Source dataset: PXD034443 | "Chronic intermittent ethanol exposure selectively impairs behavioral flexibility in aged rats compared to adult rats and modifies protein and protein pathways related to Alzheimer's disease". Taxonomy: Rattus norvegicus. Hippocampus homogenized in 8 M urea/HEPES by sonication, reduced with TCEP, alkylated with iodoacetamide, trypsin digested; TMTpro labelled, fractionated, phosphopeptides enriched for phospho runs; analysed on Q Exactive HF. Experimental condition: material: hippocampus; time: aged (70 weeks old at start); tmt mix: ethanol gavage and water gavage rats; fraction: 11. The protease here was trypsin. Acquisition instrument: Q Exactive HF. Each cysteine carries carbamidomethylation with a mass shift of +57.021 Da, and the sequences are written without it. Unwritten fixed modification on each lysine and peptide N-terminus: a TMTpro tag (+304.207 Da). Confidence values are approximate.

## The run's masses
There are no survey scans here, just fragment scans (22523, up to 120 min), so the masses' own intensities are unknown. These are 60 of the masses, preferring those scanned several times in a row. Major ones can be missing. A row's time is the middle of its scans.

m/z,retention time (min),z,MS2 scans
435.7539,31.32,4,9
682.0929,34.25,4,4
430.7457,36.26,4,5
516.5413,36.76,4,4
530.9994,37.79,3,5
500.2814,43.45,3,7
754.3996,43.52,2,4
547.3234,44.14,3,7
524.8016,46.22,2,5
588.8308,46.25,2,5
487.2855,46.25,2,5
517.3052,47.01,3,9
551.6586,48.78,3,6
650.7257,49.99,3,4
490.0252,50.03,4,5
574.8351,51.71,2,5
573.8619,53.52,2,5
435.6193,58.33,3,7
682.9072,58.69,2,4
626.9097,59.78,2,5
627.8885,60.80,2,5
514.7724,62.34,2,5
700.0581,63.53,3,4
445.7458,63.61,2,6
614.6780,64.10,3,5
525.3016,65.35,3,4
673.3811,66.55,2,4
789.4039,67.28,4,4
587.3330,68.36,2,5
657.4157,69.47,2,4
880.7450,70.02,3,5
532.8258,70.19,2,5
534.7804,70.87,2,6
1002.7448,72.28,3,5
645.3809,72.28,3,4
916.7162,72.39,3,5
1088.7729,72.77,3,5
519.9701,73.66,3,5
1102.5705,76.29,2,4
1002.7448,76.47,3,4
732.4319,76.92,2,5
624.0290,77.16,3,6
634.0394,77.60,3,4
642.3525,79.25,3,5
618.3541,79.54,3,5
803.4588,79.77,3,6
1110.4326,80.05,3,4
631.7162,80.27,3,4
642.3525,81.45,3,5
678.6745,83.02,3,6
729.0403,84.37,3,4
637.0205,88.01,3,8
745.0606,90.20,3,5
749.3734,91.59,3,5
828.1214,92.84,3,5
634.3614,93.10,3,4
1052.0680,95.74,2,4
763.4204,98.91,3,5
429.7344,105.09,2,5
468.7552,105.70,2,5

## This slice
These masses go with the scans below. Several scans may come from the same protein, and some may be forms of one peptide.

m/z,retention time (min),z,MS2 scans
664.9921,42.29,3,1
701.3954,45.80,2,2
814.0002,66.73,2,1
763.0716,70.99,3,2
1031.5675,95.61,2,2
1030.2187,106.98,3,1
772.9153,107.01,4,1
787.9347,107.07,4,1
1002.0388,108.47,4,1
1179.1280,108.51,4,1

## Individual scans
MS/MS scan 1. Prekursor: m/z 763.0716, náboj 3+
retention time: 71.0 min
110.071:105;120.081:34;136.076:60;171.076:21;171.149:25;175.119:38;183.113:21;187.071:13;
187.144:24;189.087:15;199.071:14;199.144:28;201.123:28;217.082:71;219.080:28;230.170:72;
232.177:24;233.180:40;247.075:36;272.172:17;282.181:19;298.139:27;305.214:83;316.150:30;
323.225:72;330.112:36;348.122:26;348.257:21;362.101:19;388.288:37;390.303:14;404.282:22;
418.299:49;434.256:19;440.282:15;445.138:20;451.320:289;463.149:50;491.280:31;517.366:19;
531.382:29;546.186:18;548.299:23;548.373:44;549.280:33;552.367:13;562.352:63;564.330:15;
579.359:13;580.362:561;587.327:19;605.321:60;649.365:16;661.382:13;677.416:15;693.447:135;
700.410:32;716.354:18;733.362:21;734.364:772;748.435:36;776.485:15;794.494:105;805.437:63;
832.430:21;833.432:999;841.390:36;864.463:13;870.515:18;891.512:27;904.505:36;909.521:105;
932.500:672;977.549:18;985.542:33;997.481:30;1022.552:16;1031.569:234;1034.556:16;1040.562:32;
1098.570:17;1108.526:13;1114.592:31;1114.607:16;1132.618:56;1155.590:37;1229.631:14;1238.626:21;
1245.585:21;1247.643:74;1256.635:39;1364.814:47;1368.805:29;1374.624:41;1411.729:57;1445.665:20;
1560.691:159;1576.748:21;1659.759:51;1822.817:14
Candidates, best first:
* GEGGEVVVTDMDTIEK	secure
Protein: Ubiquitin-like modifier-activating enzyme 1 (Uba1, Q5U300)
Fragment annotation: 451.320 (y1); 580.362 (y2); 693.447 (y3); 794.494 (y4); 909.521 (y5); 1040.562 (y6); 1155.590 (y7); 1256.635 (y8); 491.280 (b2); 548.299 (b3); 605.321 (b4); 734.364 (b5); 833.432 (b6); 932.500 (b7); 1031.569 (b8); 1132.618 (b9); 1247.643 (b10); 562.352 (y2-H2O); 776.485 (y4-H2O); 891.512 (y5-H2O); 1022.552 (y6-H2O); 1238.626 (y8-H2O); 716.354 (b5-H2O); 1114.607 (b9-H2O); 1229.631 (b10-H2O); 1576.748 (b13-H2O); 805.437 (a6); 904.505 (a7); 171.149 (int(VV-CO)); 183.113 (int(VT-H2O)); 187.071 (int(EG)); 189.087 (int(TD-CO)); 199.071 (int(TD-H2O)); 199.144 (int(VV)); 201.123 (int(VT)); 217.082 (int(TD)); 219.080 (int(DM-CO)); 247.075 (int(DM)); 298.139 (int(VTD-H2O)); 316.150 (int(VTD)); 330.112 (int(TDM-H2O)); 348.122 (int(TDM)); 362.101 (int(DMD)); 463.149 (int(TDMD)); 305.214 (cleaved tag)

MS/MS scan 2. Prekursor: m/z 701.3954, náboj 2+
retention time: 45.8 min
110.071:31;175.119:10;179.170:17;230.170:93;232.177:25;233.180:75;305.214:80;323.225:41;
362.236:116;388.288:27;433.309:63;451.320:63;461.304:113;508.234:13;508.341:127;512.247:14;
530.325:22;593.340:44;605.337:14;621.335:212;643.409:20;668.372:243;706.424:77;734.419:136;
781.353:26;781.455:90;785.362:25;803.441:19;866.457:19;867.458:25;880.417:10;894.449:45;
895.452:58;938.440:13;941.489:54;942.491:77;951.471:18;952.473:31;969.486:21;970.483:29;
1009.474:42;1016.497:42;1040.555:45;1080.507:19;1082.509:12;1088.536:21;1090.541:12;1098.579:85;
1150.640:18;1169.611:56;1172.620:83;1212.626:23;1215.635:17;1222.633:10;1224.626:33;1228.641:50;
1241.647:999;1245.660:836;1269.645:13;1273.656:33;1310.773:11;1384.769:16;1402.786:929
Candidates, best first:
* GVCICGK	secure
Protein: Integrin beta (Itgb8, A0ABK0L719)
Fragment annotation: 451.320 (y1); 508.341 (y2); 668.372 (y3); 781.455 (y4); 941.489 (y5); 1040.555 (y6); 362.236 (b1); 461.304 (b2); 621.335 (b3); 734.419 (b4); 894.449 (b5); 951.471 (b6); 433.309 (a2); 593.340 (a3); 706.424 (a4); 866.457 (a5); 305.214 (cleaved tag)

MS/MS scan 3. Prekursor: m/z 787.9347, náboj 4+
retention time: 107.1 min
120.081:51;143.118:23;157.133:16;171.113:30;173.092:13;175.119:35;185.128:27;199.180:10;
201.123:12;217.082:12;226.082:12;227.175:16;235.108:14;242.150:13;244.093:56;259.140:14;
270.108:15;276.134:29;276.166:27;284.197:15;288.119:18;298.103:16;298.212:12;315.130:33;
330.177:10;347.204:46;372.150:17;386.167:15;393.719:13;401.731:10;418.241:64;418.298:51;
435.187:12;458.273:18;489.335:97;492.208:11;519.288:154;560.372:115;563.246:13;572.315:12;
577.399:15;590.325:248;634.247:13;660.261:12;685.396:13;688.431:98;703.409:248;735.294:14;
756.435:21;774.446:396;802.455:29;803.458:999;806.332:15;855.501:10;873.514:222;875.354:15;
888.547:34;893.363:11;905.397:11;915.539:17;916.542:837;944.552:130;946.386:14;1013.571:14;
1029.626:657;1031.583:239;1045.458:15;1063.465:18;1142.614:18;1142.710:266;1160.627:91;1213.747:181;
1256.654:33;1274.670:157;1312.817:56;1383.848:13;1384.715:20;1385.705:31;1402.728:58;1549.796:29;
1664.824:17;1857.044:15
Candidates, best first:
* IAAQDLLLAVATDFQNESAVALATAATR	secure
Protein: Importin 9 (Ipo9, D4A857)
Fragment annotation: 175.119 (y1); 276.166 (y2); 347.204 (y3); 418.241 (y4); 519.288 (y5); 590.325 (y6); 703.409 (y7); 774.446 (y8); 873.514 (y9); 944.552 (y10); 1031.583 (y11); 1160.627 (y12); 1274.670 (y13); 1402.728 (y14); 1549.796 (y15); 1664.824 (y16); 418.298 (b1); 489.335 (b2); 560.372 (b3); 688.431 (b4); 803.458 (b5); 916.542 (b6); 1029.626 (b7); 1142.710 (b8); 1213.747 (b9); 1312.817 (b10); 1383.848 (b11); 259.140 (y2-NH3); 330.177 (y3-NH3); 572.315 (y6-H2O); 685.396 (y7-H2O); 756.435 (y8-H2O); 855.501 (y9-H2O); 1013.571 (y11-H2O); 1142.614 (y12-H2O); 1256.654 (y13-H2O); 1384.715 (y14-H2O); 1385.705 (y14-NH3); 1857.044 (b15-H2O); 888.547 (a6); 143.118 (int(AV-CO)); 157.133 (int(LA-CO)); 171.113 (int(AV)); 173.092 (int(AT)); 185.128 (int(LA)); 199.180 (int(LL-CO)); 217.082 (int(TD)); 227.175 (int(LL)); 242.150 (int(AVA)); 244.093 (int(QD)); 270.108 (int(ATD-H2O)); 276.134 (int(FQ)); 284.197 (int(LAV)); 288.119 (int(ATD)); 298.212 (int(LLA)); 315.130 (int(AQD)); 372.150 (int(QNE)); 386.167 (int(AAQD)); 435.187 (int(ATDF)); 492.208 (int(TDFQ)); 120.081 (imm F)

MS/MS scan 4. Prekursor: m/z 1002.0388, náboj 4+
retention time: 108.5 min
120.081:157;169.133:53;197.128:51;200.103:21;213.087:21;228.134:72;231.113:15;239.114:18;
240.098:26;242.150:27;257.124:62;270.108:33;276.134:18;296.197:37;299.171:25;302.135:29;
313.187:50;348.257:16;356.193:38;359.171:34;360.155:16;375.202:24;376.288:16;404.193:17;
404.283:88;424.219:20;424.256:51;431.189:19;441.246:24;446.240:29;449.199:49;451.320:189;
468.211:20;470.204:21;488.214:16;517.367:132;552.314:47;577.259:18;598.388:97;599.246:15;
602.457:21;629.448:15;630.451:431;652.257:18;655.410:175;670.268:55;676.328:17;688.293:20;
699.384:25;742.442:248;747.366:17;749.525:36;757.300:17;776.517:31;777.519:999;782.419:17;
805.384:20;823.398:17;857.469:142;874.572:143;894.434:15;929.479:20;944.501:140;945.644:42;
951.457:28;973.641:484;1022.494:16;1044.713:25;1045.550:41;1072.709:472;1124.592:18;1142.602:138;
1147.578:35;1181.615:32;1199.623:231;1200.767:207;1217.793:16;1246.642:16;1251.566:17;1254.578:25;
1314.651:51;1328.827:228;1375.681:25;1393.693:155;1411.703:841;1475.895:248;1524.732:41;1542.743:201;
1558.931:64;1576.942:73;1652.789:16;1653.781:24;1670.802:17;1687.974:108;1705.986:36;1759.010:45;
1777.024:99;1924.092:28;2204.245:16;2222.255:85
Candidates, best first:
* VLIFPVVQQFTEAFVQALQMPDGPTSDSGFK	secure
Protein: Importin 9 (Ipo9, D4A857)
Fragment annotation: 451.320 (y1); 598.388 (y2); 655.410 (y3); 742.442 (y4); 857.469 (y5); 944.501 (y6); 1045.550 (y7); 1142.602 (y8); 1199.623 (y9); 1314.651 (y10); 1411.703 (y11); 1542.743 (y12); 1670.802 (y13); 404.283 (b1); 517.367 (b2); 630.451 (b3); 777.519 (b4); 874.572 (b5); 973.641 (b6); 1072.709 (b7); 1200.767 (b8); 1328.827 (b9); 1475.895 (b10); 1576.942 (b11); 1705.986 (b12); 1777.024 (b13); 1924.092 (b14); 2222.255 (b17); 1124.592 (y8-H2O); 1181.615 (y9-H2O); 1393.693 (y11-H2O); 1524.732 (y12-H2O); 1652.789 (y13-H2O); 1653.781 (y13-NH3); 1558.931 (b11-H2O); 1687.974 (b12-H2O); 1759.010 (b13-H2O); 2204.245 (b17-H2O); 376.288 (a1); 602.457 (a3); 749.525 (a4); 945.644 (a6); 1044.713 (a7); 169.133 (int(PV-CO)); 197.128 (int(PV)); 200.103 (int(QA)); 213.087 (int(PD)); 228.134 (int(VQ)); 242.150 (int(LQ)); 257.124 (int(QQ)); 270.108 (int(PDG)); 276.134 (int(QF)); 296.197 (int(PVV)); 299.171 (int(VQA)); 302.135 (int(TEA)); 313.187 (int(QAL)); 356.193 (int(VQQ)); 375.202 (int(FVQ)); 404.193 (int(QQF)); 424.256 (int(PVVQ)); 441.246 (int(QALQ)); 446.240 (int(AFVQ)); 468.211 (int(PDGPT)); 552.314 (int(PVVQQ)); 699.384 (int(PVVQQF)); 120.081 (imm F)

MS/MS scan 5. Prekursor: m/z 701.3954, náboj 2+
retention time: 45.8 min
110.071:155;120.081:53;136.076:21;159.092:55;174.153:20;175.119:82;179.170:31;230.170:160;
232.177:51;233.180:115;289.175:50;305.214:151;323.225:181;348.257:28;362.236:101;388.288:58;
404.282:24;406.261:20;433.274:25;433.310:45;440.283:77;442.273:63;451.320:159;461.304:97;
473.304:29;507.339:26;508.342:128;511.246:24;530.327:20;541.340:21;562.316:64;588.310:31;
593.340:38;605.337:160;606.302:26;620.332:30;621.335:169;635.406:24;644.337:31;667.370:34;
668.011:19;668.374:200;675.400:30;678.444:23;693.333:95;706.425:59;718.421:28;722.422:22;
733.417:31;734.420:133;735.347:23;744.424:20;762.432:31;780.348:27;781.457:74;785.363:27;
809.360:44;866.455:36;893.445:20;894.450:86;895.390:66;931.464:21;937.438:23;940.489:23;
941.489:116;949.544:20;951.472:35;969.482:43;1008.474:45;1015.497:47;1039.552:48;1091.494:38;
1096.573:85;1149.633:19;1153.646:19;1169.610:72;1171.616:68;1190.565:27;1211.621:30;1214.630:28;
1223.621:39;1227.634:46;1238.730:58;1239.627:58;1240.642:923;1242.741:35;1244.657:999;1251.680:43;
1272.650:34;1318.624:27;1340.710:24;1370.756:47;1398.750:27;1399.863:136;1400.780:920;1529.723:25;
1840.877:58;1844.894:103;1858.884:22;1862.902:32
The same precursor as scan 2 and at about the same time. The peaks in common include scan 2's b4, b5, b6, y1, y2, y3, y4 and y5.
Candidates, best first:
* GVCICGK	secure
Protein: Integrin beta (Itgb8, A0ABK0L719)
Fragment annotation: 451.320 (y1); 508.342 (y2); 668.374 (y3); 781.457 (y4); 941.489 (y5); 362.236 (b1); 461.304 (b2); 621.335 (b3); 734.420 (b4); 894.450 (b5); 951.472 (b6); 433.310 (a2); 593.340 (a3); 706.425 (a4); 866.455 (a5); 305.214 (cleaved tag)

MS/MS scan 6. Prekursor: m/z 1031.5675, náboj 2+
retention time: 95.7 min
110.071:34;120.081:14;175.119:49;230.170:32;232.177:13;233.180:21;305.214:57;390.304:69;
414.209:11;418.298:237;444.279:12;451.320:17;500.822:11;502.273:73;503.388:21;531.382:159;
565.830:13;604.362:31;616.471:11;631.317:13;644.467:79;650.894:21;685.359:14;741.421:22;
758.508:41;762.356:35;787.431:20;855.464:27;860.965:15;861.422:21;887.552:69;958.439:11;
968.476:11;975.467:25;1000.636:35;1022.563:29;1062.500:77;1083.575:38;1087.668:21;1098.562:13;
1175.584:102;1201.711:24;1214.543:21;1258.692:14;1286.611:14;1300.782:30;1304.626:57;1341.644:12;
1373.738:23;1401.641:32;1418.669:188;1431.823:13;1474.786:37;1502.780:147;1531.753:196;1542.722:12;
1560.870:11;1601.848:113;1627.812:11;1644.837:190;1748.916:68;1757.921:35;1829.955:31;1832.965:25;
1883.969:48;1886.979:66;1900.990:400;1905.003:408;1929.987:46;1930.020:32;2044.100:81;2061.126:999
Candidates, best first:
* LIINELSNVMEANAAR	secure
Protein: Importin 9 (Ipo9, D4A857)
Fragment annotation: 175.119 (y1); 502.273 (y5); 631.317 (y6); 762.356 (y7); 861.422 (y8); 975.467 (y9); 1062.500 (y10); 1175.584 (y11); 1304.626 (y12); 1418.669 (y13); 1531.753 (y14); 1644.837 (y15); 418.298 (b1); 531.382 (b2); 644.467 (b3); 758.508 (b4); 887.552 (b5); 1000.636 (b6); 1087.668 (b7); 1201.711 (b8); 1300.782 (b9); 1431.823 (b10); 1560.870 (b11); 414.209 (y4-NH3); 958.439 (y9-NH3); 1286.611 (y12-H2O); 1401.641 (y13-NH3); 1627.812 (y15-NH3); 390.304 (a1); 503.388 (a2); 616.471 (a3); 1022.563 (precursor-H2O^2); 305.214 (cleaved tag)

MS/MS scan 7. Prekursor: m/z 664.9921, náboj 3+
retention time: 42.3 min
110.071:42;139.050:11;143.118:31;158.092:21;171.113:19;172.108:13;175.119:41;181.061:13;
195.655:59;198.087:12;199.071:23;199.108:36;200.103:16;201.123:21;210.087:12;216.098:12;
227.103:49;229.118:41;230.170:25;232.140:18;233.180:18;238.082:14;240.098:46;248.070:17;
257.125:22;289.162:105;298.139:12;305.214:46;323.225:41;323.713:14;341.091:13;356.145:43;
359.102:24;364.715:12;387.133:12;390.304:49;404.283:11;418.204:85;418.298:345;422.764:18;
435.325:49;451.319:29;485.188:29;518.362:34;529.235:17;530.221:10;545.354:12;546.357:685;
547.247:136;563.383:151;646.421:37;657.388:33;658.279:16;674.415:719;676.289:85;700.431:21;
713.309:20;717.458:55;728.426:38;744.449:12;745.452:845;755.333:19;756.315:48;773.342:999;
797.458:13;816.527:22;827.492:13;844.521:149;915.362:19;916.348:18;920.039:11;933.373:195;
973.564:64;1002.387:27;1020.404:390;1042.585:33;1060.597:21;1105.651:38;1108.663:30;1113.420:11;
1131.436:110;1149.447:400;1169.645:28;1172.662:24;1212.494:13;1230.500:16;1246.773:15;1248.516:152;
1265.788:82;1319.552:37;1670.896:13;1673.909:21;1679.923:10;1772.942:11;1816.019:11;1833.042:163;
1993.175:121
Candidates, best first:
* IQQAVESCPEEEGGR	secure
Protein: Rho guanine nucleotide exchange factor 28 (Arhgef28, P0C6P5)
Fragment annotation: 175.119 (y1); 232.140 (y2); 289.162 (y3); 418.204 (y4); 547.247 (y5); 676.289 (y6); 773.342 (y7); 933.373 (y8); 1020.404 (y9); 1149.447 (y10); 1248.516 (y11); 1319.552 (y12); 418.298 (b1); 546.357 (b2); 674.415 (b3); 745.452 (b4); 844.521 (b5); 973.564 (b6); 1060.597 (b7); 158.092 (y1-NH3); 529.235 (y5-H2O); 530.221 (y5-NH3); 658.279 (y6-H2O); 755.333 (y7-H2O); 756.315 (y7-NH3); 915.362 (y8-H2O); 916.348 (y8-NH3); 1002.387 (y9-H2O); 1131.436 (y10-H2O); 1230.500 (y11-H2O); 657.388 (b3-NH3); 728.426 (b4-NH3); 827.492 (b5-NH3); 1042.585 (b7-H2O); 390.304 (a1); 518.362 (a2); 646.421 (a3); 717.458 (a4); 816.527 (a5); 143.118 (int(AV-CO)); 171.113 (int(AV)); 172.108 (int(QA-CO)); 199.108 (int(PE-CO)); 200.103 (int(QA)); 201.123 (int(VE-CO)); 227.103 (int(PE)); 229.118 (int(VE)); 248.070 (int(SC)); 257.125 (int(QQ)); 356.145 (int(PEE)); 387.133 (int(CPE)); 485.188 (int(PEEE)); 305.214 (cleaved tag)

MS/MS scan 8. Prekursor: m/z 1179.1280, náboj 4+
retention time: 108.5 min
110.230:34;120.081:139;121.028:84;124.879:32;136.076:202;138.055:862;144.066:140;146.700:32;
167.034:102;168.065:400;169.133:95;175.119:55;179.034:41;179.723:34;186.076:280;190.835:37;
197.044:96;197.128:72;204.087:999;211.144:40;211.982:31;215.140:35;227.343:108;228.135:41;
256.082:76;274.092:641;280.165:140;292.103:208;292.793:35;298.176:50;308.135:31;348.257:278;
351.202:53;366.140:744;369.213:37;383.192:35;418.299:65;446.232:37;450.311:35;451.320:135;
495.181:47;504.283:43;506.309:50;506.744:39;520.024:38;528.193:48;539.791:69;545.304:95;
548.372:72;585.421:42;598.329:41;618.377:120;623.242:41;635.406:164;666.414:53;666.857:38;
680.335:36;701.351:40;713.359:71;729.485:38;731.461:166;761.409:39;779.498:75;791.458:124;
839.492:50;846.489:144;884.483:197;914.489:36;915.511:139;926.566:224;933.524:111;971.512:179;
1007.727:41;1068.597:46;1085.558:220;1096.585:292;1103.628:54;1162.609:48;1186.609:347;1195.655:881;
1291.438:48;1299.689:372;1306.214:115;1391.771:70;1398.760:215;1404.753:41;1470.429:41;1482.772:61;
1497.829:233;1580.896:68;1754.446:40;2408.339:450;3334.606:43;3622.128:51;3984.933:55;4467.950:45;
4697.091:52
Candidates, best first:
* LAELN[+0.9840]SYVPVTAYTGPLVEDFLSGFQVVVLTNSPLEEQLR	probable
Protein: Ubiquitin-like modifier-activating enzyme 1 (Uba1, Q5U300)
Fragment annotation: 175.119 (y1); 545.304 (y4); 884.483 (y7); 971.512 (y8); 1085.558 (y9); 1186.609 (y10); 1299.689 (y11); 1398.760 (y12); 1497.829 (y13); 418.299 (b1); 618.377 (b3); 731.461 (b4); 846.489 (b5); 933.524 (b6); 1096.585 (b7); 1195.655 (b8); 1391.771 (b10); 915.511 (b6-H2O); 280.165 (int(PVT-H2O)); 298.176 (int(PVT)); 369.213 (int(PVTA)); 701.351 (int(PLVEDF)); 120.081 (imm F); 136.076 (imm Y)

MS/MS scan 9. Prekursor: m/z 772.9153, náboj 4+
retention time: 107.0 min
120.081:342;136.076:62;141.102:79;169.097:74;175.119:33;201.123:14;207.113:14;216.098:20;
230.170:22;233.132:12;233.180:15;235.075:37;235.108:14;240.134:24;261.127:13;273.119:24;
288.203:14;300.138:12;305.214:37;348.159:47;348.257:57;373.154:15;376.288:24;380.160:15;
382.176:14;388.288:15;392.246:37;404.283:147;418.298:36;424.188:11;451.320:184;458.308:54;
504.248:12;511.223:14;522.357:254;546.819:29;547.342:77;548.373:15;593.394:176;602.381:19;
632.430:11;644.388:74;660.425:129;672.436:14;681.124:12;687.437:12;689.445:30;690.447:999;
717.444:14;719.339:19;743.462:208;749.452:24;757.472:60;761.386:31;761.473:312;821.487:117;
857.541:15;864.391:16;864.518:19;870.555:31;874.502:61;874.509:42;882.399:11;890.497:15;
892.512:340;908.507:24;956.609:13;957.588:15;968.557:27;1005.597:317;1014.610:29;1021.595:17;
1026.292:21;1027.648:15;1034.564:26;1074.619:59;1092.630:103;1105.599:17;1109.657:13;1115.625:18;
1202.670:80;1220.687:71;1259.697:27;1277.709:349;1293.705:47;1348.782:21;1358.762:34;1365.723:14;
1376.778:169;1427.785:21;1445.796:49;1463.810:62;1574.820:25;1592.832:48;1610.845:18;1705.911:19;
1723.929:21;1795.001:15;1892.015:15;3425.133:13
Candidates, best first:
* LEITMLSQGVSM[+15.9949]LYSFFMPAAK	secure
Protein: Ubiquitin-like modifier-activating enzyme 1 (Uba1, Q5U300)
Fragment annotation: 451.320 (y1); 522.357 (y2); 593.394 (y3); 690.447 (y4); 821.487 (y5); 968.557 (y6); 1115.625 (y7); 1365.723 (y9); 418.298 (b1); 547.342 (b2); 660.425 (b3); 761.473 (b4); 892.512 (b5); 1005.597 (b6); 1092.630 (b7); 1220.687 (b8); 1277.709 (b9); 1376.778 (b10); 1463.810 (b11); 1610.845 (b12); 1723.929 (b13); 672.436 (y4-H2O); 743.462 (b4-H2O); 874.502 (b5-H2O); 1074.619 (b7-H2O); 1259.697 (b9-H2O); 1358.762 (b10-H2O); 1445.796 (b11-H2O); 1592.832 (b12-H2O); 1705.911 (b13-H2O); 632.430 (a3); 864.518 (a5); 1348.782 (a10); 141.102 (int(PA-CO)); 169.097 (int(PA)); 201.123 (int(LS)); 207.113 (int(SF-CO)); 216.098 (int(SQ)); 233.132 (int(M[+15.9949]L-CO)); 235.075 (int(SM[+15.9949])); 235.108 (int(SF)); 240.134 (int(PAA)); 261.127 (int(M[+15.9949]L)); 273.119 (int(SQG)); 300.138 (int(MPA)); 348.159 (int(SM[+15.9949]L)); 382.176 (int(SFF)); 424.188 (int(M[+15.9949]LY)); 511.223 (int(SM[+15.9949]LY)); 120.081 (imm F); 136.076 (imm Y); 305.214 (cleaved tag)

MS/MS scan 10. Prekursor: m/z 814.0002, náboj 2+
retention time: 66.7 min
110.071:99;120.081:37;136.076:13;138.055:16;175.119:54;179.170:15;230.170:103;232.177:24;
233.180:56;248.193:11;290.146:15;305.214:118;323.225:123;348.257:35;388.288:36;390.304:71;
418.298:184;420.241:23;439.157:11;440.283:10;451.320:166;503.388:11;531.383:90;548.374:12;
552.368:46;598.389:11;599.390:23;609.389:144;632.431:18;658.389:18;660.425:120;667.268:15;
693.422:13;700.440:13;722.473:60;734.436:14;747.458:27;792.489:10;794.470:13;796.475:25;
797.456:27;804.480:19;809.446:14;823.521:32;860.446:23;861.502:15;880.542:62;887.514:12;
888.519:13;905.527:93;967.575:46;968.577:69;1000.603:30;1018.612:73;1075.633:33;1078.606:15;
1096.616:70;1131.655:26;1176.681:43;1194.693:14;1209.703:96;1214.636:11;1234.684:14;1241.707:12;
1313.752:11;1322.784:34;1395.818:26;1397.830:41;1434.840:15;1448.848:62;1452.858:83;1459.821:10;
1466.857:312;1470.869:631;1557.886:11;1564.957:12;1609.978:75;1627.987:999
Candidates, best first:
* LLESGTLGTK	secure
Protein: Ubiquitin-like modifier-activating enzyme 1 (Uba1, Q5U300)
Fragment annotation: 451.320 (y1); 552.368 (y2); 609.389 (y3); 722.473 (y4); 823.521 (y5); 880.542 (y6); 967.575 (y7); 1096.616 (y8); 1209.703 (y9); 418.298 (b1); 531.383 (b2); 660.425 (b3); 747.458 (b4); 804.480 (b5); 905.527 (b6); 1018.612 (b7); 1075.633 (b8); 1176.681 (b9); 1078.606 (y8-H2O); 887.514 (b6-H2O); 1000.603 (b7-H2O); 390.304 (a1); 503.388 (a2); 632.431 (a3); 305.214 (cleaved tag); 888.519 (b6-H2O isotope)

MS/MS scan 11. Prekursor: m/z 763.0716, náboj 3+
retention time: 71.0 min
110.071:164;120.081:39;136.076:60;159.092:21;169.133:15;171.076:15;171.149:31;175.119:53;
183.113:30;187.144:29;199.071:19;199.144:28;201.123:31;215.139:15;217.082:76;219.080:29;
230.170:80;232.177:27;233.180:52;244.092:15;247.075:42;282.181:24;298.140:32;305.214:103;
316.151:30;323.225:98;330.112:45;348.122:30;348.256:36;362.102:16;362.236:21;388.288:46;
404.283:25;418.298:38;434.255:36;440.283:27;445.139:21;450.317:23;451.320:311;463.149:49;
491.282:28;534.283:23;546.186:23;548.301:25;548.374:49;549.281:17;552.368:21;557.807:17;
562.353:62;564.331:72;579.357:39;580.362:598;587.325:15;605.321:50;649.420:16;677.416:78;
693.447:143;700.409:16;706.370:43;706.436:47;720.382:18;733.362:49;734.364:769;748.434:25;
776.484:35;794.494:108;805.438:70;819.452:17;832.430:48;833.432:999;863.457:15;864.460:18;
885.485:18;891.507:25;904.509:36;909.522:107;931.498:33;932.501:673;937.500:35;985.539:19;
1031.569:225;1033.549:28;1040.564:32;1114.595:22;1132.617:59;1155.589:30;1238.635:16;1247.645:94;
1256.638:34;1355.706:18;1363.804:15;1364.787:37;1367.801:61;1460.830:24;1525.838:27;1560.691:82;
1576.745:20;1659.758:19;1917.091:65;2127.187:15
The same precursor as scan 1 and at about the same time. Shared peaks include scan 1's y1, y2, y3, y4, y5, y6, y7 and y8.
Candidates, best first:
* GEGGEVVVTDMDTIEK	secure
Protein: Ubiquitin-like modifier-activating enzyme 1 (Uba1, Q5U300)
Fragment annotation: 451.320 (y1); 580.362 (y2); 693.447 (y3); 794.494 (y4); 909.522 (y5); 1040.564 (y6); 1155.589 (y7); 1256.638 (y8); 1355.706 (y9); 362.236 (b1); 491.282 (b2); 548.301 (b3); 605.321 (b4); 734.364 (b5); 833.432 (b6); 932.501 (b7); 1031.569 (b8); 1132.617 (b9); 1247.645 (b10); 562.353 (y2-H2O); 776.484 (y4-H2O); 891.507 (y5-H2O); 1238.635 (y8-H2O); 1576.745 (b13-H2O); 706.370 (a5); 805.438 (a6); 904.509 (a7); 171.149 (int(VV-CO)); 183.113 (int(VT-H2O)); 187.144 (int(TI-CO)); 199.071 (int(TD-H2O)); 199.144 (int(VV)); 201.123 (int(VT)); 215.139 (int(TI)); 217.082 (int(TD)); 219.080 (int(DM-CO)); 244.092 (int(EGG)); 247.075 (int(DM)); 298.140 (int(VTD-H2O)); 316.151 (int(VTD)); 330.112 (int(TDM-H2O)); 348.122 (int(TDM)); 362.102 (int(DMD)); 463.149 (int(TDMD)); 305.214 (cleaved tag)

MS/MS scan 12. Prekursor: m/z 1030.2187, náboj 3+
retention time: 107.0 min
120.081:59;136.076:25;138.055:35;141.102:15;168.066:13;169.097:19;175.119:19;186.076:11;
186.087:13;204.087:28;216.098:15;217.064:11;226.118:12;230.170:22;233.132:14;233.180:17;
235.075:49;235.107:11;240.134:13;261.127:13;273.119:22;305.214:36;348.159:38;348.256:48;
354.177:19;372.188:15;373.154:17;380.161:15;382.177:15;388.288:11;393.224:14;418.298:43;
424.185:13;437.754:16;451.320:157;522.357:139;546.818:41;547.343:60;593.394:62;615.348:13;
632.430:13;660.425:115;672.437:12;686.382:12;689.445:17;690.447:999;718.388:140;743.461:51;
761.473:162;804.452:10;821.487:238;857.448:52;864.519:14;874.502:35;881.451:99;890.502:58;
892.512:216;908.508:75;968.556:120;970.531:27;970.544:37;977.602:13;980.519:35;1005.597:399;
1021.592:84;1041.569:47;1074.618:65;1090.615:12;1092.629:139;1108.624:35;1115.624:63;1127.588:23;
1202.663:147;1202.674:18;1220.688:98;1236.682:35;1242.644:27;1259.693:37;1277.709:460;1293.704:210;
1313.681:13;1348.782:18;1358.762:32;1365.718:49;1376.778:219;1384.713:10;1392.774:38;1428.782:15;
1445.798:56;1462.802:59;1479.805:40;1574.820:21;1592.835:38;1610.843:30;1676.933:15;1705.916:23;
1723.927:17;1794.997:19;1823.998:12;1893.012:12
The same neutral mass as scan 9, at another charge and at about the same time. Recurring here: scan 9's y1, y2, y3, y4, y5, y6, y7 and y9.
Candidates, best first:
* LEITMLSQGVSM[+15.9949]LYSFFMPAAK	secure
Protein: Ubiquitin-like modifier-activating enzyme 1 (Uba1, Q5U300)
Fragment annotation: 451.320 (y1); 522.357 (y2); 593.394 (y3); 690.447 (y4); 821.487 (y5); 968.556 (y6); 1115.624 (y7); 1202.663 (y8); 1365.718 (y9); 418.298 (b1); 547.343 (b2); 660.425 (b3); 761.473 (b4); 892.512 (b5); 1005.597 (b6); 1092.629 (b7); 1220.688 (b8); 1277.709 (b9); 1376.778 (b10); 1610.843 (b12); 1723.927 (b13); 672.437 (y4-H2O); 743.461 (b4-H2O); 874.502 (b5-H2O); 1074.618 (b7-H2O); 1202.674 (b8-H2O); 1259.693 (b9-H2O); 1358.762 (b10-H2O); 1445.798 (b11-H2O); 1592.835 (b12-H2O); 1705.916 (b13-H2O); 632.430 (a3); 864.519 (a5); 977.602 (a6); 1348.782 (a10); 141.102 (int(PA-CO)); 169.097 (int(PA)); 186.087 (int(QG)); 216.098 (int(SQ)); 217.064 (int(SM[+15.9949]-H2O)); 233.132 (int(M[+15.9949]L-CO)); 235.075 (int(SM[+15.9949])); 235.107 (int(SF)); 240.134 (int(PAA)); 261.127 (int(M[+15.9949]L)); 273.119 (int(SQG)); 348.159 (int(SM[+15.9949]L)); 372.188 (int(SQGV)); 382.177 (int(SFF)); 120.081 (imm F); 136.076 (imm Y); 305.214 (cleaved tag)

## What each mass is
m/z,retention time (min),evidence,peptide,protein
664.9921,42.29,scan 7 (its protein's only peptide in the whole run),IQQAVESCPEEEGGR,Arhgef28 (rests on one peptide)
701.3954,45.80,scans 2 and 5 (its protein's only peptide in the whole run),GVCICGK,Itgb8 (rests on one peptide)
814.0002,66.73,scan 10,LLESGTLGTK,Uba1
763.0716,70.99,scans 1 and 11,GEGGEVVVTDMDTIEK,Uba1
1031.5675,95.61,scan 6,LIINELSNVMEANAAR,Ipo9
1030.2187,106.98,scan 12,LEITMLSQGVSM[+15.9949]LYSFFMPAAK,Uba1
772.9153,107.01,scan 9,LEITMLSQGVSM[+15.9949]LYSFFMPAAK,Uba1
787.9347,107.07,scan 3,IAAQDLLLAVATDFQNESAVALATAATR,Ipo9
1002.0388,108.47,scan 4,VLIFPVVQQFTEAFVQALQMPDGPTSDSGFK,Ipo9
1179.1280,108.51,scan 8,LAELN[+0.9840]SYVPVTAYTGPLVEDFLSGFQVVVLTNSPLEEQLR,Uba1

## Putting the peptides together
- Scans 1, 8, 9, 10, 11 and 12: 4 peptides of Ubiquitin-like modifier-activating enzyme 1 (Uba1, Q5U300). These scans cover residues 135-174, 495-510, 595-604 and 985-1006 of its 1058 residues.
- Scans 3, 4 and 6: 3 peptides of Importin 9 (Ipo9, D4A857). These scans cover residues 235-265, 400-427 and 920-935 of its 1041 residues.